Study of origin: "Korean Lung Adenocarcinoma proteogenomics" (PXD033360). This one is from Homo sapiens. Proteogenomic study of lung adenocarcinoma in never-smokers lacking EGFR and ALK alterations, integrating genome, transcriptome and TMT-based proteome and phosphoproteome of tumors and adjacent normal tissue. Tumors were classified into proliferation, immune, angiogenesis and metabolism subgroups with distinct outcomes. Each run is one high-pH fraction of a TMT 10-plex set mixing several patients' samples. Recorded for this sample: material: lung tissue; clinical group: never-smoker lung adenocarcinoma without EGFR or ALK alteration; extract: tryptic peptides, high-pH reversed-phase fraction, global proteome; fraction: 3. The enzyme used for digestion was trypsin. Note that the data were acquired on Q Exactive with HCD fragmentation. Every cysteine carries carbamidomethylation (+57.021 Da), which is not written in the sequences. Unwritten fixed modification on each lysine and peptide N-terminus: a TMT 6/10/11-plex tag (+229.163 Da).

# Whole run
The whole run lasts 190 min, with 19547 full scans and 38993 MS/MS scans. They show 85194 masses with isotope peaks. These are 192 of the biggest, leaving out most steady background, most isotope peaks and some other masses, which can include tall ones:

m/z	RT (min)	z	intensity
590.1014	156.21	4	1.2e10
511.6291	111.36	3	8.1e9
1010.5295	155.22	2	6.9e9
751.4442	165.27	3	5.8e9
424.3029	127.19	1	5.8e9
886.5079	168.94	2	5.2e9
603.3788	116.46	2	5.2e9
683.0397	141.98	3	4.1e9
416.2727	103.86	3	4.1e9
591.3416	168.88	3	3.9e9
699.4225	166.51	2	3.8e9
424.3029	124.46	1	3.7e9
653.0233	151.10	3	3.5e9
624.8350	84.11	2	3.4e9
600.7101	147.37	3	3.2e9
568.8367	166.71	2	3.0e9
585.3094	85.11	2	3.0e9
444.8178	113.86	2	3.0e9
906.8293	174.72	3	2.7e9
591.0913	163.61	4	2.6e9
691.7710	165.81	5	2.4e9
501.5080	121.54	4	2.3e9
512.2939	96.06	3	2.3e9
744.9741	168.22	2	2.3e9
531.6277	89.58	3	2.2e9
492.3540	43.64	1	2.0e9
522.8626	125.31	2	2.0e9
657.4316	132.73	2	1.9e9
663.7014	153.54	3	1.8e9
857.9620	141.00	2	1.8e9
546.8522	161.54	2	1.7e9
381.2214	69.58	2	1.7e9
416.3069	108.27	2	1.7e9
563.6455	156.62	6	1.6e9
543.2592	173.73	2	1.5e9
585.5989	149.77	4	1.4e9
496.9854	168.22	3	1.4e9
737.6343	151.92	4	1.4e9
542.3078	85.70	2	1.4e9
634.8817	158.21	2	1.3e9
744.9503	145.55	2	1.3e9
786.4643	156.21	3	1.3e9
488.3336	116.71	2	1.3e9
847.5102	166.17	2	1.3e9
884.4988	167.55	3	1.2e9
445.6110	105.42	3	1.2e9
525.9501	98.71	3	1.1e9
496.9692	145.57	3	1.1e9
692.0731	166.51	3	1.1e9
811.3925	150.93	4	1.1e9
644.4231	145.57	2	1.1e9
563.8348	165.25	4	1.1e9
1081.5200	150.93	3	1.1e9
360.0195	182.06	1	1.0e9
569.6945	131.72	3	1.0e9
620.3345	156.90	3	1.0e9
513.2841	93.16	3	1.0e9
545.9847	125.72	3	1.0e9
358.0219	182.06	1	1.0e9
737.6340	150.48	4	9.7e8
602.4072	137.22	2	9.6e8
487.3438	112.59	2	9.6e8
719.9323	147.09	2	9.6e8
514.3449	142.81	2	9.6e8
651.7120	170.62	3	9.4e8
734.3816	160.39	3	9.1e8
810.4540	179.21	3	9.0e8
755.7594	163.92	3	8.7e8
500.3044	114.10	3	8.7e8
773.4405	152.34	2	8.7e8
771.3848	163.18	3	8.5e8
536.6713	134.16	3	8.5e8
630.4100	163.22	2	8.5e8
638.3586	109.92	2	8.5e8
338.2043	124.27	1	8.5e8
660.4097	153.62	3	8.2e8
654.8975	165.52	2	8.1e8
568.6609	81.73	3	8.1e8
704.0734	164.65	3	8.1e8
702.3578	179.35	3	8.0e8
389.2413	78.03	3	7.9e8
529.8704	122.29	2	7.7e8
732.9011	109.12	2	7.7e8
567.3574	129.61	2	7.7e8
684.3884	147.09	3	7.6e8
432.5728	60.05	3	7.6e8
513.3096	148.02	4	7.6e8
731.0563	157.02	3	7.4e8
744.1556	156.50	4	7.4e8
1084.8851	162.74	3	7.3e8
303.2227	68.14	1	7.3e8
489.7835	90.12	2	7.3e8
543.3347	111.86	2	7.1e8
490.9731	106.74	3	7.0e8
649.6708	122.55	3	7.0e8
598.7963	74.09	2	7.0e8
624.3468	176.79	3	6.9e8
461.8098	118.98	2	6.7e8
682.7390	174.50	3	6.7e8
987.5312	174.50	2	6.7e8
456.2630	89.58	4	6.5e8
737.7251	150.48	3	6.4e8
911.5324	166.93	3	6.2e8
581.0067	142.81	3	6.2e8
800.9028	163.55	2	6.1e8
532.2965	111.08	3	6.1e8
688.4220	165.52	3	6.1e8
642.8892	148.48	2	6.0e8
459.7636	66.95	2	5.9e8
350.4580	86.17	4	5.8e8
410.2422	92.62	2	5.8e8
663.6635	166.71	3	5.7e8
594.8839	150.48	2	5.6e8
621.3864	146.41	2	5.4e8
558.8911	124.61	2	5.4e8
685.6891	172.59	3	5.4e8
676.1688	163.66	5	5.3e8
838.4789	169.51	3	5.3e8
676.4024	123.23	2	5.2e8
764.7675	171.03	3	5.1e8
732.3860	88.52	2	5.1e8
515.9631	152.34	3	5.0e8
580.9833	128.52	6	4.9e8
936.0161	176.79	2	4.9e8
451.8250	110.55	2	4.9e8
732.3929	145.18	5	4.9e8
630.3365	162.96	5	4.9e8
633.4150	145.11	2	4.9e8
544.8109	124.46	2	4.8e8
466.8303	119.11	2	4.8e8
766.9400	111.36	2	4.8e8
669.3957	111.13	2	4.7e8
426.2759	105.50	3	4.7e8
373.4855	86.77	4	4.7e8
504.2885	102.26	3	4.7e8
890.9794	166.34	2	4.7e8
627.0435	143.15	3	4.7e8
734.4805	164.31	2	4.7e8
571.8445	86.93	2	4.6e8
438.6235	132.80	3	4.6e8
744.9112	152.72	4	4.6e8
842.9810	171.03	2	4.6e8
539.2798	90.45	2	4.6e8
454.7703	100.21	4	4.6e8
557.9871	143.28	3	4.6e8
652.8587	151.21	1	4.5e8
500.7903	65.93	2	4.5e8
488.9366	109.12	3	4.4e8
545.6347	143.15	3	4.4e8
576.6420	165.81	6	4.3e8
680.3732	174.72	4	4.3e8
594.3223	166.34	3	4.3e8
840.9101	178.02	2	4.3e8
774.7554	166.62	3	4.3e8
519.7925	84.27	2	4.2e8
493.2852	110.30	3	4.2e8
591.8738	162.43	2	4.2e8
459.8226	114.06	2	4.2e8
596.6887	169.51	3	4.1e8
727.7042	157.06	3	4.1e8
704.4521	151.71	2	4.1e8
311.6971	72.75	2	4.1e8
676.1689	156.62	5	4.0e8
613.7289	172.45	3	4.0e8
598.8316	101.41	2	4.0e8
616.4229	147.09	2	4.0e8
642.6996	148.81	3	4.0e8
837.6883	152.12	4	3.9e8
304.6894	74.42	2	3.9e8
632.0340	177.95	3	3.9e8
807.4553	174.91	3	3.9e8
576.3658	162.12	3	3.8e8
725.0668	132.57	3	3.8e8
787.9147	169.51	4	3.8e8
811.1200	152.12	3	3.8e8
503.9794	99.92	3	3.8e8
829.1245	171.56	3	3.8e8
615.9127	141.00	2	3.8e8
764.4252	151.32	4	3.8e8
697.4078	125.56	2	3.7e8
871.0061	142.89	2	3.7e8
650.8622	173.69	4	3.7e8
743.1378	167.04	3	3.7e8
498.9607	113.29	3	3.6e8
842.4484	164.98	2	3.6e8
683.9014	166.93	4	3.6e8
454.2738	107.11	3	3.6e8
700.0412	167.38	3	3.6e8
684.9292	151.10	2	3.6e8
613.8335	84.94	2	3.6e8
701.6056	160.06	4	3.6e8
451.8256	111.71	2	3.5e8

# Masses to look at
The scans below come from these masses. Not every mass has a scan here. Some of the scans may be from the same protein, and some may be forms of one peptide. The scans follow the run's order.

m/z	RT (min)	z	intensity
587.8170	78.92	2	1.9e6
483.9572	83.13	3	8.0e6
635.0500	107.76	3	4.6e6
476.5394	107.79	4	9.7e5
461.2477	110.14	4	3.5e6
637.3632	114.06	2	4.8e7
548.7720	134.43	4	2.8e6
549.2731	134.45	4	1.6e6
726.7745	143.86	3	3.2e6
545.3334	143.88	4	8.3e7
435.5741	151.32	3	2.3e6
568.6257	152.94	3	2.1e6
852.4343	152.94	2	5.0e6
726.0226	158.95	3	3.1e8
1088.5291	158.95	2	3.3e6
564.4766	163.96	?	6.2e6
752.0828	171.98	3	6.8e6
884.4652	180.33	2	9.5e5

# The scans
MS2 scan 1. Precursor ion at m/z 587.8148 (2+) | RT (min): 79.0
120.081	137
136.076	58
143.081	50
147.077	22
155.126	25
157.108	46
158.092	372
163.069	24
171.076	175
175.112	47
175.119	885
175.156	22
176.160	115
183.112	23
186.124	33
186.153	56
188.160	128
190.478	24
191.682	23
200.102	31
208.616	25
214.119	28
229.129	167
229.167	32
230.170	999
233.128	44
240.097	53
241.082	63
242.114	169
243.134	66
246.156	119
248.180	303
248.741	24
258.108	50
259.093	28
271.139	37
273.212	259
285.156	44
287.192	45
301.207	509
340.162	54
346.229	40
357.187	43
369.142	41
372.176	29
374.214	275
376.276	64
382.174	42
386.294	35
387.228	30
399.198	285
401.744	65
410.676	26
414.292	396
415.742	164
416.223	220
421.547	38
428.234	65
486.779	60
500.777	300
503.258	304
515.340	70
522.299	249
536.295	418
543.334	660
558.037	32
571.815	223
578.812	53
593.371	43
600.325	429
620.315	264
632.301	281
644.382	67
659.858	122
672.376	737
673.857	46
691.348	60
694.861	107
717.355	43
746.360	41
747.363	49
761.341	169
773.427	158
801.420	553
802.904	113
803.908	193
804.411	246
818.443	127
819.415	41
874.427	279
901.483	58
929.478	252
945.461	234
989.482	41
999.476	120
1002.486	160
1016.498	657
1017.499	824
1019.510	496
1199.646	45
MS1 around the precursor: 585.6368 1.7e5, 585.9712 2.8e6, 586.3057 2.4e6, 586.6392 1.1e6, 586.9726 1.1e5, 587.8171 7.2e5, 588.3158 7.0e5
Candidate: ALEEEQAR
Confidence: 99%
Interpreted peaks: 230.170 -> intact tag; 175.119 -> y1; 672.376 -> b4; 543.334 -> b3; 801.420 -> b5; 301.207 -> b1; 414.292 -> b2; 158.092 -> y1-NH3; 503.258 -> y4; 632.301 -> y5; 874.427 -> y7; 374.214 -> y3; 273.212 -> a1; 929.478 -> b6; 761.341 -> y6; 229.129 -> y2-NH3; 773.427 -> a5; 246.156 -> y2; 515.340 -> a3; 644.382 -> a4; 901.483 -> a6; 578.812 -> parent-H2O++; 157.108 -> y1-H2O; 357.187 -> y3-NH3; 386.294 -> a2; 372.176 -> int(LEE)

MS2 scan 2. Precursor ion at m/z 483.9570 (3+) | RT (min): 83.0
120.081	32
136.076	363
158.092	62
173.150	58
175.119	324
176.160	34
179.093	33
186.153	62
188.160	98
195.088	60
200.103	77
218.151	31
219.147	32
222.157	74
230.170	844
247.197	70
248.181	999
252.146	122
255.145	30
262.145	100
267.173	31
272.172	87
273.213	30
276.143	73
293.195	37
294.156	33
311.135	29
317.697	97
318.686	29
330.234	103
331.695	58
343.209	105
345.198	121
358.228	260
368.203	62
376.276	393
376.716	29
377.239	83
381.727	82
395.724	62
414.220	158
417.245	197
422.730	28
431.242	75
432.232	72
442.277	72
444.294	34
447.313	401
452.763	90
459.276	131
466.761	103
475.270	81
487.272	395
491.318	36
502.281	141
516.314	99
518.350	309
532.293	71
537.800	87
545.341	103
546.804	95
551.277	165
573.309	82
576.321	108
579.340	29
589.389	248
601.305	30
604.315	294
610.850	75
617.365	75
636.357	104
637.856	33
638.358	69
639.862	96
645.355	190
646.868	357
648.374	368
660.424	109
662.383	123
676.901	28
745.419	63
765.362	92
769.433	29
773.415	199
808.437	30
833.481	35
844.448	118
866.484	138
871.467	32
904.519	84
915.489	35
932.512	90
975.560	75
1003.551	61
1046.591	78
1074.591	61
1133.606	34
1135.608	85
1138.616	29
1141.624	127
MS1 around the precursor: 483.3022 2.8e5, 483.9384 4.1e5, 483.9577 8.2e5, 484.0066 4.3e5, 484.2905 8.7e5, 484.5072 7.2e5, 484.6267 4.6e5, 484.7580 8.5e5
Candidate: FREQAAAAK
Confidence: 99%
Interpreted peaks: 230.170 -> intact tag; 447.313 -> y2; 376.276 -> y1; 518.350 -> y3; 589.389 -> y4; 773.415 -> b4-NH3; 645.355 -> b3-NH3; 502.281 -> b7++; 662.383 -> b3; 844.448 -> b5-NH3; 660.424 -> y5; 466.761 -> b6++; 516.314 -> b2-NH3; 932.512 -> b6; 537.800 -> b8++; 904.519 -> a6; 377.239 -> b1; 1046.591 -> a8; 975.560 -> a7; 431.242 -> b5++; 395.724 -> b4++; 1003.551 -> b7; 1074.591 -> b8; 331.695 -> b3++; 915.489 -> b6-NH3; 120.081 -> immonium F; 267.173 -> b2++; 422.730 -> b5-NH3++
Further peaks fit a co-eluting peptide: STGEPLGHVPAR (3+, m/z 483.94): 175.119 -> y1; 343.209 -> y3; 442.277 -> y4; 475.270 -> b3; 579.340 -> y5; 604.315 -> b4; 636.357 -> y6; 871.467 -> b7; 1133.606 -> y11

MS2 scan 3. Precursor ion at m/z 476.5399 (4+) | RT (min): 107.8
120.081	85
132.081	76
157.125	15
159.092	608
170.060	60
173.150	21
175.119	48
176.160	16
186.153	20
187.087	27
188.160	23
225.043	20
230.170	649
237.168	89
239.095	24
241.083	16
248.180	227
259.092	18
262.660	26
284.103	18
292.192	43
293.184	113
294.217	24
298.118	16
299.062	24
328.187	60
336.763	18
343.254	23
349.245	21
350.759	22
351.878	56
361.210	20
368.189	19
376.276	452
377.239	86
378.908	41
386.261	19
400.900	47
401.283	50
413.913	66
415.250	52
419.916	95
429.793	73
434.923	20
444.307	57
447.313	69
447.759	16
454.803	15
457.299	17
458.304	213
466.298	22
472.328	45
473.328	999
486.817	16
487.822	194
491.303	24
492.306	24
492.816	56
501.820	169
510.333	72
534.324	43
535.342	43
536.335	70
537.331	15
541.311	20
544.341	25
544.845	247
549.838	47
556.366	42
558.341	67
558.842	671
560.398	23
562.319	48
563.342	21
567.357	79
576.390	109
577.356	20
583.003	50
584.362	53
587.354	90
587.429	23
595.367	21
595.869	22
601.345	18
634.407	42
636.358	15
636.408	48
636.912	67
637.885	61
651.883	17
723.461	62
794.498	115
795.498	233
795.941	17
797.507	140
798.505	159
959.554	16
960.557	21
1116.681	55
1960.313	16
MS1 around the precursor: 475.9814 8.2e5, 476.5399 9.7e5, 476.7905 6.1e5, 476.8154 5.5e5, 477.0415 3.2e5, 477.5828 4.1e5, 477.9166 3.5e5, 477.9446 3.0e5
Candidate: KLTGGSNWQPK
Confidence: 99%
Interpreted peaks: 473.328 -> y2; 558.842 -> b7++; 230.170 -> intact tag; 159.092 -> immonium W; 376.276 -> y1; 458.304 -> b5++; 501.820 -> b6++; 237.168 -> y2++; 429.793 -> b4++; 492.816 -> b6-H2O++; 1116.681 -> b7; 584.362 -> y3-NH3; 401.283 -> b3++; 549.838 -> b7-H2O++; 294.217 -> b1++; 587.429 -> b1; 350.759 -> b2++; 651.883 -> b8++

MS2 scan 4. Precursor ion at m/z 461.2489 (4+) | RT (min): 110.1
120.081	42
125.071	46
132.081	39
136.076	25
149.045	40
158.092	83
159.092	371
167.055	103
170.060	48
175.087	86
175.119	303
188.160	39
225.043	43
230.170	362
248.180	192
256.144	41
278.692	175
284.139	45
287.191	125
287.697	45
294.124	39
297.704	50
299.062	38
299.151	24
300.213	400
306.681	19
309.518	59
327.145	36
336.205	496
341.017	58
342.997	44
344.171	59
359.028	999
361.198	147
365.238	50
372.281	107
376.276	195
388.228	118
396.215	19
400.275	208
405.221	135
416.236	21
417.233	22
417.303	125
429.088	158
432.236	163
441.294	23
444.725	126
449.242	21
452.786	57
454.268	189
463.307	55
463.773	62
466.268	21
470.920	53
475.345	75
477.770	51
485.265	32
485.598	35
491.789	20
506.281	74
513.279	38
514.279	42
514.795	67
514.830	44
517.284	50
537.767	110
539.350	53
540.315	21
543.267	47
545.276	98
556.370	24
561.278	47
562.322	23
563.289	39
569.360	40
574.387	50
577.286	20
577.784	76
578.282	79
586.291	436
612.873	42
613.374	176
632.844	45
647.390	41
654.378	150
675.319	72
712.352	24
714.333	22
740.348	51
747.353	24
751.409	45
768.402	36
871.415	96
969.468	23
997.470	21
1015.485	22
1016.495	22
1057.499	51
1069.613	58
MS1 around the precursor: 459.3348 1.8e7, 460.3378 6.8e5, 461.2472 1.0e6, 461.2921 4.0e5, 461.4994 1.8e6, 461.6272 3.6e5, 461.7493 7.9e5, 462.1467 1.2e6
Candidate: GLRDPWGRNEAWR
Confidence: 99%
Interpreted peaks: 336.205 -> b4++; 586.291 -> y9++; 159.092 -> immonium W; 230.170 -> intact tag; 175.119 -> y1; 400.275 -> b2; 278.692 -> b3++; 432.236 -> y3; 654.378 -> b4-NH3; 361.198 -> y2; 444.725 -> y7++; 287.191 -> b1; 537.767 -> y8++; 372.281 -> a2; 871.415 -> y7-NH3; 158.092 -> y1-NH3; 578.282 -> y9-NH3++ isotope; 577.784 -> y9-NH3++; 506.281 -> b7++; 675.319 -> y5; 344.171 -> y2-NH3; 470.920 -> b10+++; 539.350 -> b3-NH3; 1057.499 -> y8-NH3; 477.770 -> b6++; 740.348 -> int(PWGRNE); 561.278 -> y4; 543.267 -> y4-H2O; 632.844 -> b9-NH3++; 284.139 -> int(PW); 256.144 -> int(PW-CO); 577.286 -> y9-H2O++

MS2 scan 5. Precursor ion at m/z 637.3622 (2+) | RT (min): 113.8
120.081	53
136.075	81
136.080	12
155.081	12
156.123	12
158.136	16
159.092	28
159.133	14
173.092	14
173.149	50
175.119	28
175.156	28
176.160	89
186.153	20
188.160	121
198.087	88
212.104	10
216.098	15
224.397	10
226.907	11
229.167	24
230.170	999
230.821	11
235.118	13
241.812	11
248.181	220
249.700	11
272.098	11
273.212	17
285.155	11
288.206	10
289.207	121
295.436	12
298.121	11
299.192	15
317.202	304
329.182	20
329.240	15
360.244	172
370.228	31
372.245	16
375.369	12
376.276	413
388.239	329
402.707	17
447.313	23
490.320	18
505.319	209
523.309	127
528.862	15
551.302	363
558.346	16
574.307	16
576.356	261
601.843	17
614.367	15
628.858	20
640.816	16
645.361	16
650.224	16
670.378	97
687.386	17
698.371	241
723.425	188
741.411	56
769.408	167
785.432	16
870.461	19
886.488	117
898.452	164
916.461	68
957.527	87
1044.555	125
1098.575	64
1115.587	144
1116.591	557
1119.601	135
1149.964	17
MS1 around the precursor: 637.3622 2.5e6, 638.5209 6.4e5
Candidate: SAYFAEK
Confidence: 99%
Interpreted peaks: 230.170 -> intact tag; 376.276 -> y1; 551.302 -> b3; 388.239 -> b2; 317.202 -> b1; 576.356 -> y3; 698.371 -> b4; 505.319 -> y2; 723.425 -> y4; 360.244 -> a2; 769.408 -> b5; 898.452 -> b6; 523.309 -> a3; 289.207 -> a1; 886.488 -> y5; 670.378 -> a4; 957.527 -> y6; 136.075 -> immonium Y; 741.411 -> a5; 120.081 -> immonium F; 370.228 -> b2-H2O; 870.461 -> a6; 558.346 -> y3-H2O

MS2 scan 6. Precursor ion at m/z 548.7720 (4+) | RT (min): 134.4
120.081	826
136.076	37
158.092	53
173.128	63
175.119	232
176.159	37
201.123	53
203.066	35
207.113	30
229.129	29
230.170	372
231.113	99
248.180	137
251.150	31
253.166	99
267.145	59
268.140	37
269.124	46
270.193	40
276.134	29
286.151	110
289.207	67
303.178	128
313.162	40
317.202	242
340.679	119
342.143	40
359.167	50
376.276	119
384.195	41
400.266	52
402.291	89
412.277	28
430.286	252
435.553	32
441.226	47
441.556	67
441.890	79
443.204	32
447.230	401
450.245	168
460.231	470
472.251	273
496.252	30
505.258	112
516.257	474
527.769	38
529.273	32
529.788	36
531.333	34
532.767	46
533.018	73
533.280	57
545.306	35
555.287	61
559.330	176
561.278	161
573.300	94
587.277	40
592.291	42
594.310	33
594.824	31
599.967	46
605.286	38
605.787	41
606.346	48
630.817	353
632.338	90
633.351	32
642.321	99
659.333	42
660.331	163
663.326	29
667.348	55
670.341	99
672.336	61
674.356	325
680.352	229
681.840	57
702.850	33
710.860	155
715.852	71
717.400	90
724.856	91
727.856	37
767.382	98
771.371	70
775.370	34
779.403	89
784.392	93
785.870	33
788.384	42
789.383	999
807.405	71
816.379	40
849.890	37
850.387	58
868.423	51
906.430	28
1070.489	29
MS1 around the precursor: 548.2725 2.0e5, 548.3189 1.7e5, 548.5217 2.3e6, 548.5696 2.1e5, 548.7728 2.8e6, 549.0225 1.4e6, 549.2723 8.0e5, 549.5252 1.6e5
Candidate: SLEDDIRSDTSFM(+15.99)FQR
Confidence: 90%
Interpreted peaks: 789.383 -> b5; 120.081 -> immonium F; 230.170 -> intact tag; 630.817 -> b9++; 674.356 -> b4; 472.251 -> int(DIRS); 430.286 -> b2; 317.202 -> b1; 175.119 -> y1; 680.352 -> y5-CH4SO; 559.330 -> b3; 450.245 -> y3; 303.178 -> y2; 286.151 -> y2-NH3; 767.382 -> y6-CH4SO; 573.300 -> b8++; 724.856 -> b11++; 402.291 -> a2; 533.018 -> parent-CH4SO++++ isotope; 715.852 -> b11-H2O++; 771.371 -> b5-H2O; 289.207 -> a1; 672.336 -> b10-H2O++; 533.280 -> y4-CH4SO; 158.092 -> y1-NH3; 359.167 -> int(RSD); 532.767 -> parent-CH4SO++++; 270.193 -> int(IR); 529.788 -> b7++; 203.066 -> int(SD); 531.333 -> a3; 1070.489 -> y9-CH4SO; 276.134 -> int(FQ); 412.277 -> b2-H2O

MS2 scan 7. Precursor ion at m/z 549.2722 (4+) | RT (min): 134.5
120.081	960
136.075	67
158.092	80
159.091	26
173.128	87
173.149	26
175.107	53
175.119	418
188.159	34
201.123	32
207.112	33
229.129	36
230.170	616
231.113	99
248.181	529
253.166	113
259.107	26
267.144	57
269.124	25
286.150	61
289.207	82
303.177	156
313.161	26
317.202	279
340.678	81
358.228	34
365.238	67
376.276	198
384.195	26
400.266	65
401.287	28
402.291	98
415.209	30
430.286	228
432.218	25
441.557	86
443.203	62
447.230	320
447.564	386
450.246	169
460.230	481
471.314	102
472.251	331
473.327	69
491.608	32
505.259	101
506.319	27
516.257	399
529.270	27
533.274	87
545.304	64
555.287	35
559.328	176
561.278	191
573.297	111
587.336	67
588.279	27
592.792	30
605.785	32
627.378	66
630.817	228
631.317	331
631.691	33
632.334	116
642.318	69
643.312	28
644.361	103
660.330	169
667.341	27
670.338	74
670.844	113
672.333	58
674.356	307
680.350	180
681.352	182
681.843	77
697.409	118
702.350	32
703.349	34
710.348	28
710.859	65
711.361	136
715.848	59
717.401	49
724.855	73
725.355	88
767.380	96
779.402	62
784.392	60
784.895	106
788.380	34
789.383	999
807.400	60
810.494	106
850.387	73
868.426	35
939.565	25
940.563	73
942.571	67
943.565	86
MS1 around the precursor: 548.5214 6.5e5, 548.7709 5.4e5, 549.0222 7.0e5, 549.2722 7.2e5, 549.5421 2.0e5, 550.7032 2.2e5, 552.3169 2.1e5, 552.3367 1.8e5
Candidate: SLEDDIRSDTSFM(+15.99)FQR via the M+2 peak
Confidence: 90%
Interpreted peaks: 789.383 -> b5; 120.081 -> immonium F; 230.170 -> intact tag; 175.119 -> y1; 631.317 -> b9++ isotope; 472.251 -> int(DIRS); 674.356 -> b4; 317.202 -> b1; 430.286 -> b2; 630.817 -> b9++; 681.352 -> y5-CH4SO isotope; 680.350 -> y5-CH4SO; 559.328 -> b3; 450.246 -> y3; 303.177 -> y2; 573.297 -> b8++; 402.291 -> a2; 767.380 -> y6-CH4SO; 725.355 -> b11++ isotope; 289.207 -> a1; 158.092 -> y1-NH3; 724.855 -> b11++; 286.150 -> y2-NH3; 715.848 -> b11-H2O++; 672.333 -> b10-H2O++; 868.426 -> y7-CH4SO

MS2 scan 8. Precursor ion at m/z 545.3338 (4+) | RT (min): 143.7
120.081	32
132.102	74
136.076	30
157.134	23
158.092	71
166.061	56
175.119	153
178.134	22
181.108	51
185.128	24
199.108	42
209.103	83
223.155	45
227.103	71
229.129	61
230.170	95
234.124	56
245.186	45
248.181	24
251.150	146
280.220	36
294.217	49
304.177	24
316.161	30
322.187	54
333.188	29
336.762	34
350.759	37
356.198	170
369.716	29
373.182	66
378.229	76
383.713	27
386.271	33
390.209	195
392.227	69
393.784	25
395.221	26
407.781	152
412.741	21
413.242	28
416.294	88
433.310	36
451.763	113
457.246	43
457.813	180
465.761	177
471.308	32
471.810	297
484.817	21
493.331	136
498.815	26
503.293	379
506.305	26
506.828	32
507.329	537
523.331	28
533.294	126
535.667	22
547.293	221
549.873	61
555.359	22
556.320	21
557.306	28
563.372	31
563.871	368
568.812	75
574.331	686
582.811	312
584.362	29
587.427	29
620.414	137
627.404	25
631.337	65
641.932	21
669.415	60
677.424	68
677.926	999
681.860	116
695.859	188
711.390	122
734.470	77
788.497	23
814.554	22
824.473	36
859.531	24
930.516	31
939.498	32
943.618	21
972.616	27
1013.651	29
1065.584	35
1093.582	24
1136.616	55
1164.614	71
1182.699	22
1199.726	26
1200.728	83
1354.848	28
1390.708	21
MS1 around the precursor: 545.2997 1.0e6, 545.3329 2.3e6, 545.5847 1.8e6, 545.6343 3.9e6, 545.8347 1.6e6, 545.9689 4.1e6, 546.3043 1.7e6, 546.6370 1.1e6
Candidate: KLNQALLDLHALGSAR
Confidence: 99%
Interpreted peaks: 677.926 -> b8++; 574.331 -> y6; 507.329 -> b5++; 503.293 -> y5; 563.871 -> b6++; 471.810 -> b4++; 390.209 -> y4; 356.198 -> y7++; 175.119 -> y1; 407.781 -> b3++; 251.150 -> int(LH); 620.414 -> b7++; 711.390 -> y7; 230.170 -> intact tag; 209.103 -> int(HA); 734.470 -> b9++; 158.092 -> y1-NH3; 373.182 -> y4-NH3; 229.129 -> y2-NH3; 669.415 -> b8-NH3++; 322.187 -> int(LHA); 181.108 -> int(HA-CO); 294.217 -> b1++; 223.155 -> int(LH-CO); 350.759 -> b2++; 824.473 -> y8; 939.498 -> y9; 316.161 -> y3-NH3; 1013.651 -> b5; 587.427 -> b1; 333.188 -> y3; 413.242 -> int(ALLD); 557.306 -> y6-NH3; 1354.848 -> b8; 498.815 -> b5-NH3++; 185.128 -> int(AL); 157.134 -> int(AL-CO); 814.554 -> b3; 535.667 -> b10+++; 555.359 -> b6-NH3++; 412.741 -> y8++; 556.320 -> y6-H2O

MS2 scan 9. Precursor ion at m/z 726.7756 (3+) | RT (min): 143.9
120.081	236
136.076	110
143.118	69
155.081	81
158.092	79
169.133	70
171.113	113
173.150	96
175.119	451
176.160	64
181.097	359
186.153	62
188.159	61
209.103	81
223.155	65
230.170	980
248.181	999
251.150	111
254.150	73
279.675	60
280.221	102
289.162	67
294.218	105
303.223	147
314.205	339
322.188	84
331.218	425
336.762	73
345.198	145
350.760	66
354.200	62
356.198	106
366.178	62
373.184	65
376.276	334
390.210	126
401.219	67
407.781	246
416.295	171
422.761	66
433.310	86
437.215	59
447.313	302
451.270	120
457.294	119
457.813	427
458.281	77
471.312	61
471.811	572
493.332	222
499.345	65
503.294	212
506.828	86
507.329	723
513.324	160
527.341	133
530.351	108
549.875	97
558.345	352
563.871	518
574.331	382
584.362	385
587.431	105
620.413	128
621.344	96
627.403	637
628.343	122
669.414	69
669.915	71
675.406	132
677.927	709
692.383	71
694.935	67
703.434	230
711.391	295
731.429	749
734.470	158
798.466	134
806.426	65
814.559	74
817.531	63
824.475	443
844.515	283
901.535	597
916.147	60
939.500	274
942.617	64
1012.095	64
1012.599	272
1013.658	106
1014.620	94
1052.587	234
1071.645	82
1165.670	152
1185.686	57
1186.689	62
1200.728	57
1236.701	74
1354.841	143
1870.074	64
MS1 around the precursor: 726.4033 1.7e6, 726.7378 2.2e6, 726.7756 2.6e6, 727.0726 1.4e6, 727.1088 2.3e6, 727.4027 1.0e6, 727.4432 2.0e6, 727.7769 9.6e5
The same neutral mass as scan 8, at another charge and at about the same time. The peaks in common include that scan's y1, y4, y5, y6, y7, y7++, y8 and y9.
Candidate: KLNQALLDLHALGSAR
Confidence: 99%
Interpreted peaks: 230.170 -> intact tag; 507.329 -> b5++; 677.927 -> b8++; 471.811 -> b4++; 563.871 -> b6++; 175.119 -> y1; 824.475 -> y8; 574.331 -> y6; 711.391 -> y7; 939.500 -> y9; 407.781 -> b3++; 1052.587 -> y10; 503.294 -> y5; 734.470 -> b9++; 1165.670 -> y11; 1354.841 -> b8; 620.413 -> b7++; 390.210 -> y4; 1013.658 -> b5; 356.198 -> y7++; 294.218 -> b1++; 587.431 -> b1; 322.188 -> int(LHA); 158.092 -> y1-NH3; 1236.701 -> y12; 814.559 -> b3; 669.915 -> b8-NH3++ isotope; 669.414 -> b8-NH3++; 350.760 -> b2++; 373.184 -> y4-NH3; 942.617 -> b4; 366.178 -> int(DLH); 437.215 -> int(DLHA)

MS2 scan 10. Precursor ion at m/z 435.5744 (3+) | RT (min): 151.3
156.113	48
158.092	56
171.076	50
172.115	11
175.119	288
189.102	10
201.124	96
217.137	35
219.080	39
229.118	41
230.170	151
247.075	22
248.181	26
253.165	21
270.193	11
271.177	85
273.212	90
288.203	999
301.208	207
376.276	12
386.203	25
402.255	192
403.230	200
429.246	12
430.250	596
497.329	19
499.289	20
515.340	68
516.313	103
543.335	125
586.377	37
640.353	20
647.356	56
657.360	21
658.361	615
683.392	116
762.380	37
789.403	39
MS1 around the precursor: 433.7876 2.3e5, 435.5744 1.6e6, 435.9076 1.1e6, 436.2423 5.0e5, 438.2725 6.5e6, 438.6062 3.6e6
Candidate: AEIDMLDIR
Confidence: 99%
Interpreted peaks: 288.203 -> y2; 658.361 -> b4; 430.250 -> b2; 175.119 -> y1; 301.208 -> b1; 403.230 -> y3; 402.255 -> a2; 230.170 -> intact tag; 543.335 -> b3; 516.313 -> y4; 201.124 -> int(ID-CO); 273.212 -> a1; 271.177 -> y2-NH3; 515.340 -> a3; 158.092 -> y1-NH3; 647.356 -> y5; 229.118 -> int(ID); 219.080 -> int(DM-CO); 789.403 -> b5; 762.380 -> y6; 386.203 -> y3-NH3; 247.075 -> int(DM); 499.289 -> y4-NH3; 640.353 -> b4-H2O; 270.193 -> y2-H2O

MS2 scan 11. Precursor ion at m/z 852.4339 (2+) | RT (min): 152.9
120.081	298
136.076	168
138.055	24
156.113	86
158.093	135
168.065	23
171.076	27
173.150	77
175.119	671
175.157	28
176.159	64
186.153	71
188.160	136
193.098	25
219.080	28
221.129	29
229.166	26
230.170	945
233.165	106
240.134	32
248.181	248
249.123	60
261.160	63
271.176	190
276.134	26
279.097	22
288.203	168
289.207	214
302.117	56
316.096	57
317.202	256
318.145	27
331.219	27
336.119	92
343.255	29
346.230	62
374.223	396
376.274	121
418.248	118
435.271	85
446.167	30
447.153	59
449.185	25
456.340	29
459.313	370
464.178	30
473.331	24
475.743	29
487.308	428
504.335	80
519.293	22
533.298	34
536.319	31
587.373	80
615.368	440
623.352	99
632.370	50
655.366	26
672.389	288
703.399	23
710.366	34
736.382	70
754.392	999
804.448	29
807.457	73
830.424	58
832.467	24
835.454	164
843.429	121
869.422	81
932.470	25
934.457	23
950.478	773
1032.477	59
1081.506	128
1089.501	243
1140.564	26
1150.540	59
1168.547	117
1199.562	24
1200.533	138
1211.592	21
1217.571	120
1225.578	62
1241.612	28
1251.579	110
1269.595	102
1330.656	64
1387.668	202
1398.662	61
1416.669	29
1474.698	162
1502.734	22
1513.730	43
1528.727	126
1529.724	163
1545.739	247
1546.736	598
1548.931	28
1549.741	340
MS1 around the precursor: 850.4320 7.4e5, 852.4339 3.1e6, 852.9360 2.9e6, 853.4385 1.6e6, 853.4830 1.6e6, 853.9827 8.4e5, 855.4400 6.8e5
Candidate: SGLQGYDMSTFIR
Confidence: 99%
Interpreted peaks: 754.392 -> y6; 230.170 -> intact tag; 950.478 -> b7; 175.119 -> y1; 615.368 -> b4; 487.308 -> b3; 374.223 -> b2; 459.313 -> a3; 120.081 -> immonium F; 672.389 -> b5; 317.202 -> b1; 1089.501 -> y9; 289.207 -> a1; 1387.668 -> y12; 271.176 -> y2-NH3; 288.203 -> y2; 136.076 -> immonium Y; 835.454 -> b6; 1200.533 -> y10-NH3; 158.093 -> y1-NH3; 843.429 -> parent-H2O++; 1217.571 -> y10; 418.248 -> y3-NH3; 1168.547 -> b9; 1251.579 -> b10-H2O; 233.165 -> int(FI-CO); 1269.595 -> b10; 623.352 -> y5; 336.119 -> int(GYD); 435.271 -> y3; 869.422 -> y7; 587.373 -> a4; 807.457 -> a6; 736.382 -> y6-H2O; 1330.656 -> y11; 261.160 -> int(FI); 346.230 -> a2; 1398.662 -> b11-H2O; 249.123 -> int(TF); 1032.477 -> y8; 1150.540 -> b9-H2O; 536.319 -> y4; 464.178 -> int(QGYD); 1416.669 -> b11; 221.129 -> int(TF-CO); 219.080 -> int(MS); 655.366 -> b5-NH3; 932.470 -> b7-H2O; 1199.562 -> y10-H2O; 279.097 -> int(YD); 519.293 -> y4-NH3

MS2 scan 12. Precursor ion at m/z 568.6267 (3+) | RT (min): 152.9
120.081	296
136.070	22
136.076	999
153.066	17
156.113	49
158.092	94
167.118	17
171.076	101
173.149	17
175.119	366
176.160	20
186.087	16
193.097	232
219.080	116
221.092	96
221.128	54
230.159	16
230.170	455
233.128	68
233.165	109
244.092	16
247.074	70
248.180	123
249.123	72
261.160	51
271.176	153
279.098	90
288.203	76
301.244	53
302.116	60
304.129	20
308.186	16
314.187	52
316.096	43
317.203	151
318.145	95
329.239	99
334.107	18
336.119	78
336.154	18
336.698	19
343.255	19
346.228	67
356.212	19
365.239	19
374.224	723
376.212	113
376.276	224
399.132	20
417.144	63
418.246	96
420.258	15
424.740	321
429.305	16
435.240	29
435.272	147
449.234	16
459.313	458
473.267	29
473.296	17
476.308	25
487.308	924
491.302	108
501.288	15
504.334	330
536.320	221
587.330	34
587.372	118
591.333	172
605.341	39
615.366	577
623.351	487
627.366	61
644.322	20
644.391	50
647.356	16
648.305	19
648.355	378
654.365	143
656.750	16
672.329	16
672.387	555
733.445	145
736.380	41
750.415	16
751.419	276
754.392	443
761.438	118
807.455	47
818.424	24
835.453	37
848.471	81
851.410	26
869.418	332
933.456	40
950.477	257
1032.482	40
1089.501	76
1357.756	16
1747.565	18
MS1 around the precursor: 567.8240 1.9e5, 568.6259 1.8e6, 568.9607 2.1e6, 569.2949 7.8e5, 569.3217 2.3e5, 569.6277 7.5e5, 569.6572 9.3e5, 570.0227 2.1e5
The same neutral mass as scan 11, in a different charge state and at about the same time. Shared peaks include that scan's y2, y3, y4, y5, y6, y7, y8 and y9.
Candidate: SGLQGYDMSTFIR
Confidence: 99%
Interpreted peaks: 136.076 -> immonium Y; 487.308 -> b3; 374.224 -> b2; 615.366 -> b4; 672.387 -> b5; 623.351 -> y5; 459.313 -> a3; 230.170 -> intact tag; 754.392 -> y6; 175.119 -> y1; 869.418 -> y7; 120.081 -> immonium F; 950.477 -> b7; 193.097 -> int(GY-CO); 536.320 -> y4; 271.176 -> y2-NH3; 317.203 -> b1; 435.272 -> y3; 587.372 -> a4; 219.080 -> int(MS); 233.165 -> int(FI-CO); 418.246 -> y3-NH3; 221.092 -> int(GY); 318.145 -> int(STF-H2O); 158.092 -> y1-NH3; 279.098 -> int(YD); 336.119 -> int(GYD); 1089.501 -> y9; 288.203 -> y2; 249.123 -> int(TF); 247.074 -> int(DM); 346.228 -> a2; 221.128 -> int(TF-CO); 261.160 -> int(FI); 644.391 -> a5; 807.455 -> a6; 316.096 -> int(DMS-H2O); 736.380 -> y6-H2O; 1032.482 -> y8; 933.456 -> b7-NH3; 605.341 -> y5-H2O; 835.453 -> b6; 851.410 -> y7-H2O; 818.424 -> b6-NH3; 356.212 -> b2-H2O; 336.154 -> int(STF); 334.107 -> int(DMS); 186.087 -> int(QG)
Further peaks fit a co-eluting peptide: VFDGIPPPYDK (3+, m/z 569.32): 376.276 -> y1; 476.308 -> b2; 491.302 -> y2; 591.333 -> b3; 648.355 -> b4; 654.365 -> y3; 751.419 -> y4; 761.438 -> b5; 848.471 -> y5

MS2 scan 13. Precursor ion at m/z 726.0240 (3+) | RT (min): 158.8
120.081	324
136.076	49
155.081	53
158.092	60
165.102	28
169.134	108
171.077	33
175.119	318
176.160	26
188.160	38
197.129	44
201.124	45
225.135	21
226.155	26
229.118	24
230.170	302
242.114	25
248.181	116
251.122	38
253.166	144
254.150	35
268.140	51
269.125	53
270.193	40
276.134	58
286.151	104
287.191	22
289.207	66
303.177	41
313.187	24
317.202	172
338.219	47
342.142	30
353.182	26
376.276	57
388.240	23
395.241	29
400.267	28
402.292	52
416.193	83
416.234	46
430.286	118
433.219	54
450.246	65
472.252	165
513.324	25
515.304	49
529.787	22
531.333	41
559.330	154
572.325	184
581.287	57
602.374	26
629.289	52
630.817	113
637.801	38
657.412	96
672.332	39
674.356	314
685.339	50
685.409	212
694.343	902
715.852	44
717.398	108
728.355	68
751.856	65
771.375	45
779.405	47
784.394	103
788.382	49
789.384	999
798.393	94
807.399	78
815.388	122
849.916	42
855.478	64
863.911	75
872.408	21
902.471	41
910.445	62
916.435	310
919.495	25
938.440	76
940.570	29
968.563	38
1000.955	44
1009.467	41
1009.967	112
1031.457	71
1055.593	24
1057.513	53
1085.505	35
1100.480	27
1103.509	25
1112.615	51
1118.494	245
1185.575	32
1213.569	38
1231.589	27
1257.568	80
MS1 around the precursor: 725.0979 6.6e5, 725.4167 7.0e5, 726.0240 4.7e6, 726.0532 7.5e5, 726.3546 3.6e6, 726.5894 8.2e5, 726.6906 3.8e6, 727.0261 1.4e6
Against scan 6, this peptide measures about 16.01 Da lighter. Recurring here: that scan's b3, b4, b5, b7++, b9++, y1, y2 and y3.
Candidate: SLEDDIRSDTSFMFQR
Confidence: 99%
Interpreted peaks: 789.384 -> b5; 694.343 -> y11++; 120.081 -> immonium F; 175.119 -> y1; 674.356 -> b4; 916.435 -> y7; 230.170 -> intact tag; 1118.494 -> y9; 317.202 -> b1; 472.252 -> int(DIRS); 559.330 -> b3; 815.388 -> y6; 430.286 -> b2; 630.817 -> b9++; 286.151 -> y2-NH3; 798.393 -> b12++; 1257.568 -> y10-NH3; 863.911 -> b13++; 1031.457 -> y8; 728.355 -> y5; 289.207 -> a1; 751.856 -> y12++; 450.246 -> y3; 158.092 -> y1-NH3; 276.134 -> int(FQ); 581.287 -> y4; 433.219 -> y3-NH3; 402.292 -> a2; 629.289 -> y10-NH3++; 685.339 -> y11-H2O++; 771.375 -> b5-H2O; 201.124 -> int(DI-CO); 715.852 -> b11-H2O++; 303.177 -> y2; 902.471 -> b6; 531.333 -> a3; 270.193 -> int(IR); 672.332 -> b10-H2O++; 637.801 -> y10++; 1100.480 -> y9-H2O; 229.118 -> int(DI); 529.787 -> b7++

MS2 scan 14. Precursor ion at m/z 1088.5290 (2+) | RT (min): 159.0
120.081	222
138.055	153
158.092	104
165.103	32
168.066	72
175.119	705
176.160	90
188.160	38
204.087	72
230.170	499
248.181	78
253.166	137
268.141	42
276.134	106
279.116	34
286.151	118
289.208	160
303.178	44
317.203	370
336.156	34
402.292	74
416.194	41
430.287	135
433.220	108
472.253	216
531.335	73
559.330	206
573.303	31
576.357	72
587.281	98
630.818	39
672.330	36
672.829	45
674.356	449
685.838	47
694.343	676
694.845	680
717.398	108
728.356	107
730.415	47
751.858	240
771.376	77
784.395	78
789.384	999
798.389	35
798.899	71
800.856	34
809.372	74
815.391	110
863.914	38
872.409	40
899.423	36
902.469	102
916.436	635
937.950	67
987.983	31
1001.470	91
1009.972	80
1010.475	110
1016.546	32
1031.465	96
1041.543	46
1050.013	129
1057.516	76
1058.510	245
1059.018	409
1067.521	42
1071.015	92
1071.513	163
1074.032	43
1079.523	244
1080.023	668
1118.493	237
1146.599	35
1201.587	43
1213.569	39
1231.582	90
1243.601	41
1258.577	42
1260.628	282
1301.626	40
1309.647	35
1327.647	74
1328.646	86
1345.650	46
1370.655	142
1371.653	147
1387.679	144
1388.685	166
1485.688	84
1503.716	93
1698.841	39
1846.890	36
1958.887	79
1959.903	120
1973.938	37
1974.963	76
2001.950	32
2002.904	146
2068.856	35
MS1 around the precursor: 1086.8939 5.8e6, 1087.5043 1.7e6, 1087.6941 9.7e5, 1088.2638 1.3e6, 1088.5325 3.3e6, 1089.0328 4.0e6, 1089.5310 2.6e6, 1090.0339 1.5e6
Same neutral mass as scan 13, at another charge and at about the same time. Shared peaks include scan 13's y2, y5, y6, y7, y8, y9, y11++ and y12++.
Candidate: SLEDDIRSDTSFMFQR
Confidence: 99%
Interpreted peaks: 789.384 -> b5; 175.119 -> y1; 694.845 -> y11++ isotope; 694.343 -> y11++; 1080.023 -> parent-NH3++; 916.436 -> y7; 230.170 -> intact tag; 674.356 -> b4; 317.203 -> b1; 1260.628 -> b9; 1079.523 -> parent-H2O++; 751.858 -> y12++; 1118.493 -> y9; 120.081 -> immonium F; 472.253 -> int(DIRS); 559.330 -> b3; 1388.685 -> y11 isotope; 289.208 -> a1; 1371.653 -> y11-NH3 isotope; 1387.679 -> y11; 1370.655 -> y11-NH3; 430.287 -> b2; 286.151 -> y2-NH3; 815.391 -> y6; 433.220 -> y3-NH3; 728.356 -> y5; 276.134 -> int(FQ); 158.092 -> y1-NH3; 902.469 -> b6; 1031.465 -> y8; 1001.470 -> b15++; 1485.688 -> y12-NH3; 771.376 -> b5-H2O; 809.372 -> y13++; 402.292 -> a2; 531.335 -> a3; 1041.543 -> b7-NH3; 672.829 -> b10-NH3++; 303.178 -> y2; 1243.601 -> b9-NH3; 630.818 -> b9++; 863.914 -> b13++; 1973.938 -> a15; 672.330 -> b10-H2O++; 798.389 -> b12++; 336.156 -> int(TSF); 800.856 -> y13-NH3++; 279.116 -> int(FM); 2001.950 -> b15; 573.303 -> b8++

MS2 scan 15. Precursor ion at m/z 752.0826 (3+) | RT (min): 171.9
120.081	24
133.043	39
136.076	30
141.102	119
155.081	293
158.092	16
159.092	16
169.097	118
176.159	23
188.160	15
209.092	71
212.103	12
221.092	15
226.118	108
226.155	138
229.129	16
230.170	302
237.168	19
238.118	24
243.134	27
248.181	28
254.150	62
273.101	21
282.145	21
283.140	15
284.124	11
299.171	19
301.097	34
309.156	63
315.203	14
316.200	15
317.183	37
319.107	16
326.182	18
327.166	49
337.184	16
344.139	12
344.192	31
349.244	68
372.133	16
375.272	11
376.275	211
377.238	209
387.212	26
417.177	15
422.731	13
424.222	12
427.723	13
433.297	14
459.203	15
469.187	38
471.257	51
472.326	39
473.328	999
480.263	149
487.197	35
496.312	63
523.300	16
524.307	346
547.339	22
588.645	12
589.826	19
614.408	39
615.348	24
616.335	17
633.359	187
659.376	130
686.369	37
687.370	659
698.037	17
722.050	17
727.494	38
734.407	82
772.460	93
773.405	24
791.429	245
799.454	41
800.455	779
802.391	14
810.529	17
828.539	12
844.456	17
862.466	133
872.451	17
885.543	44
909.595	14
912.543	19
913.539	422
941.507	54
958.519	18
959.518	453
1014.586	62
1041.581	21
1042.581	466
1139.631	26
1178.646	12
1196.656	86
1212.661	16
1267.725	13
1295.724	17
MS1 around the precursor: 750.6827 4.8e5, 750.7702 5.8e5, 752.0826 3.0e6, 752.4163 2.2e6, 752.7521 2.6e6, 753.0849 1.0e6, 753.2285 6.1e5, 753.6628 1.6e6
Candidate: FFYLLEPGVPAGTCPK
Confidence: 99%
Interpreted peaks: 473.328 -> y2; 800.455 -> b4; 687.370 -> b3; 1042.581 -> b6; 959.518 -> y7; 913.539 -> b5; 524.307 -> b2; 230.170 -> intact tag; 155.081 -> int(PG); 791.429 -> y5; 376.275 -> y1; 377.238 -> b1; 633.359 -> y3; 480.263 -> y7++; 862.466 -> y6; 659.376 -> a3; 141.102 -> int(PA-CO); 169.097 -> int(PA); 226.118 -> int(PAG); 772.460 -> a4; 1196.656 -> b8; 734.407 -> y4; 349.244 -> a1; 496.312 -> a2; 254.150 -> int(PGV); 1014.586 -> a6; 941.507 -> y7-H2O; 471.257 -> y7-H2O++; 327.166 -> int(PAGT); 885.543 -> a5; 133.043 -> immonium C(cam); 317.183 -> y3++; 487.197 -> int(PAGTC); 301.097 -> int(GTC-H2O); 136.076 -> immonium Y; 243.134 -> int(LE); 1139.631 -> b7; 387.212 -> y5-H2O++; 615.348 -> y3-H2O; 120.081 -> immonium F; 237.168 -> y2++; 1295.724 -> b9; 844.456 -> y6-H2O; 616.335 -> y3-NH3; 1212.661 -> y10; 319.107 -> int(GTC); 1267.725 -> a9; 422.731 -> y6-H2O++; 424.222 -> int(FYL); 1178.646 -> b8-H2O; 284.124 -> int(EPG)

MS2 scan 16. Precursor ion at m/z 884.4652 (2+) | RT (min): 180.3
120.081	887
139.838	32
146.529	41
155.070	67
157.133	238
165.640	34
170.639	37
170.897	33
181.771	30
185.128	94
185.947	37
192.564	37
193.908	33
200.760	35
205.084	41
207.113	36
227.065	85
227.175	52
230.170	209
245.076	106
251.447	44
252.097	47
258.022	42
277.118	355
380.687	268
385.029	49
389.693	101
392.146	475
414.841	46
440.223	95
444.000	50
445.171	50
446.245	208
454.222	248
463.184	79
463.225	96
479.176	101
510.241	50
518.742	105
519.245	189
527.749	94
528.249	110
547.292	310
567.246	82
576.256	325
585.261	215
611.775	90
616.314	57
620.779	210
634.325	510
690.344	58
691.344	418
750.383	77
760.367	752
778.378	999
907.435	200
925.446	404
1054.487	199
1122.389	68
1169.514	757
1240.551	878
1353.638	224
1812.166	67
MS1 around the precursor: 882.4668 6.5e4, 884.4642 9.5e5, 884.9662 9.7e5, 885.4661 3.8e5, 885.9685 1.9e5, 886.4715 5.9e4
Candidate: SETSGSFEDALLAIV
Confidence: 99%
Interpreted peaks: 778.378 -> b6; 120.081 -> immonium F; 1240.551 -> b10; 1169.514 -> b9; 760.367 -> b6-H2O; 634.325 -> b4; 392.146 -> int(FED); 691.344 -> b5; 925.446 -> b7; 277.118 -> int(FE); 547.292 -> b3; 157.133 -> int(AL-CO); 1353.638 -> b11; 230.170 -> intact tag; 446.245 -> b2; 907.435 -> b7-H2O; 1054.487 -> b8; 245.076 -> int(ED); 479.176 -> int(SFED); 185.128 -> int(AL); 227.065 -> int(ED-H2O); 463.184 -> int(FEDA); 750.383 -> a6; 616.314 -> b4-H2O; 227.175 -> int(LL)

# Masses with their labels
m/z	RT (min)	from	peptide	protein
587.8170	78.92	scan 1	ALEEEQAR	PICALM
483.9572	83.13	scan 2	FREQAAAAK	RCSD1
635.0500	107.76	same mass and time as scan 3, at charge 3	KLTGGSNWQPK	PICALM
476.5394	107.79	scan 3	KLTGGSNWQPK	PICALM
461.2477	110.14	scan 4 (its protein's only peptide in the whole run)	GLRDPWGRNEAWR	NDUFB3 (rests on one peptide)
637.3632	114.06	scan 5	SAYFAEK	ANXA4
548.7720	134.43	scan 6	SLEDDIRSDTSFM(+15.99)FQR	ANXA4
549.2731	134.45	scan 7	SLEDDIRSDTSFM(+15.99)FQR via the M+2 peak	ANXA4
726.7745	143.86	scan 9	KLNQALLDLHALGSAR	FTL
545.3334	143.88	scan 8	KLNQALLDLHALGSAR	FTL
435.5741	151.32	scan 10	AEIDMLDIR	ANXA4
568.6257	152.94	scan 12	SGLQGYDMSTFIR	PICALM
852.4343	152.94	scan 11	SGLQGYDMSTFIR	PICALM
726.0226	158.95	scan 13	SLEDDIRSDTSFMFQR	ANXA4
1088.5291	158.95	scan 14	SLEDDIRSDTSFMFQR	ANXA4
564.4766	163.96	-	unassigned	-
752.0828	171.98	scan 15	FFYLLEPGVPAGTCPK	ST14
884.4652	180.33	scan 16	SETSGSFEDALLAIV	ANXA4

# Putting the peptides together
- Scans 1, 3, 11 and 12: 3 peptides of Phosphatidylinositol-binding clathrin assembly protein (PICALM, Q13492). These scans cover residues 113-125, 327-334 and 571-581 of its 652 residues.
- Scans 5, 6, 7, 10, 13, 14 and 16: 4 peptides of Annexin A4 (ANXA4, P09525). These scans cover residues 135-150, 226-240, 247-253 and 276-284 of its 319 residues.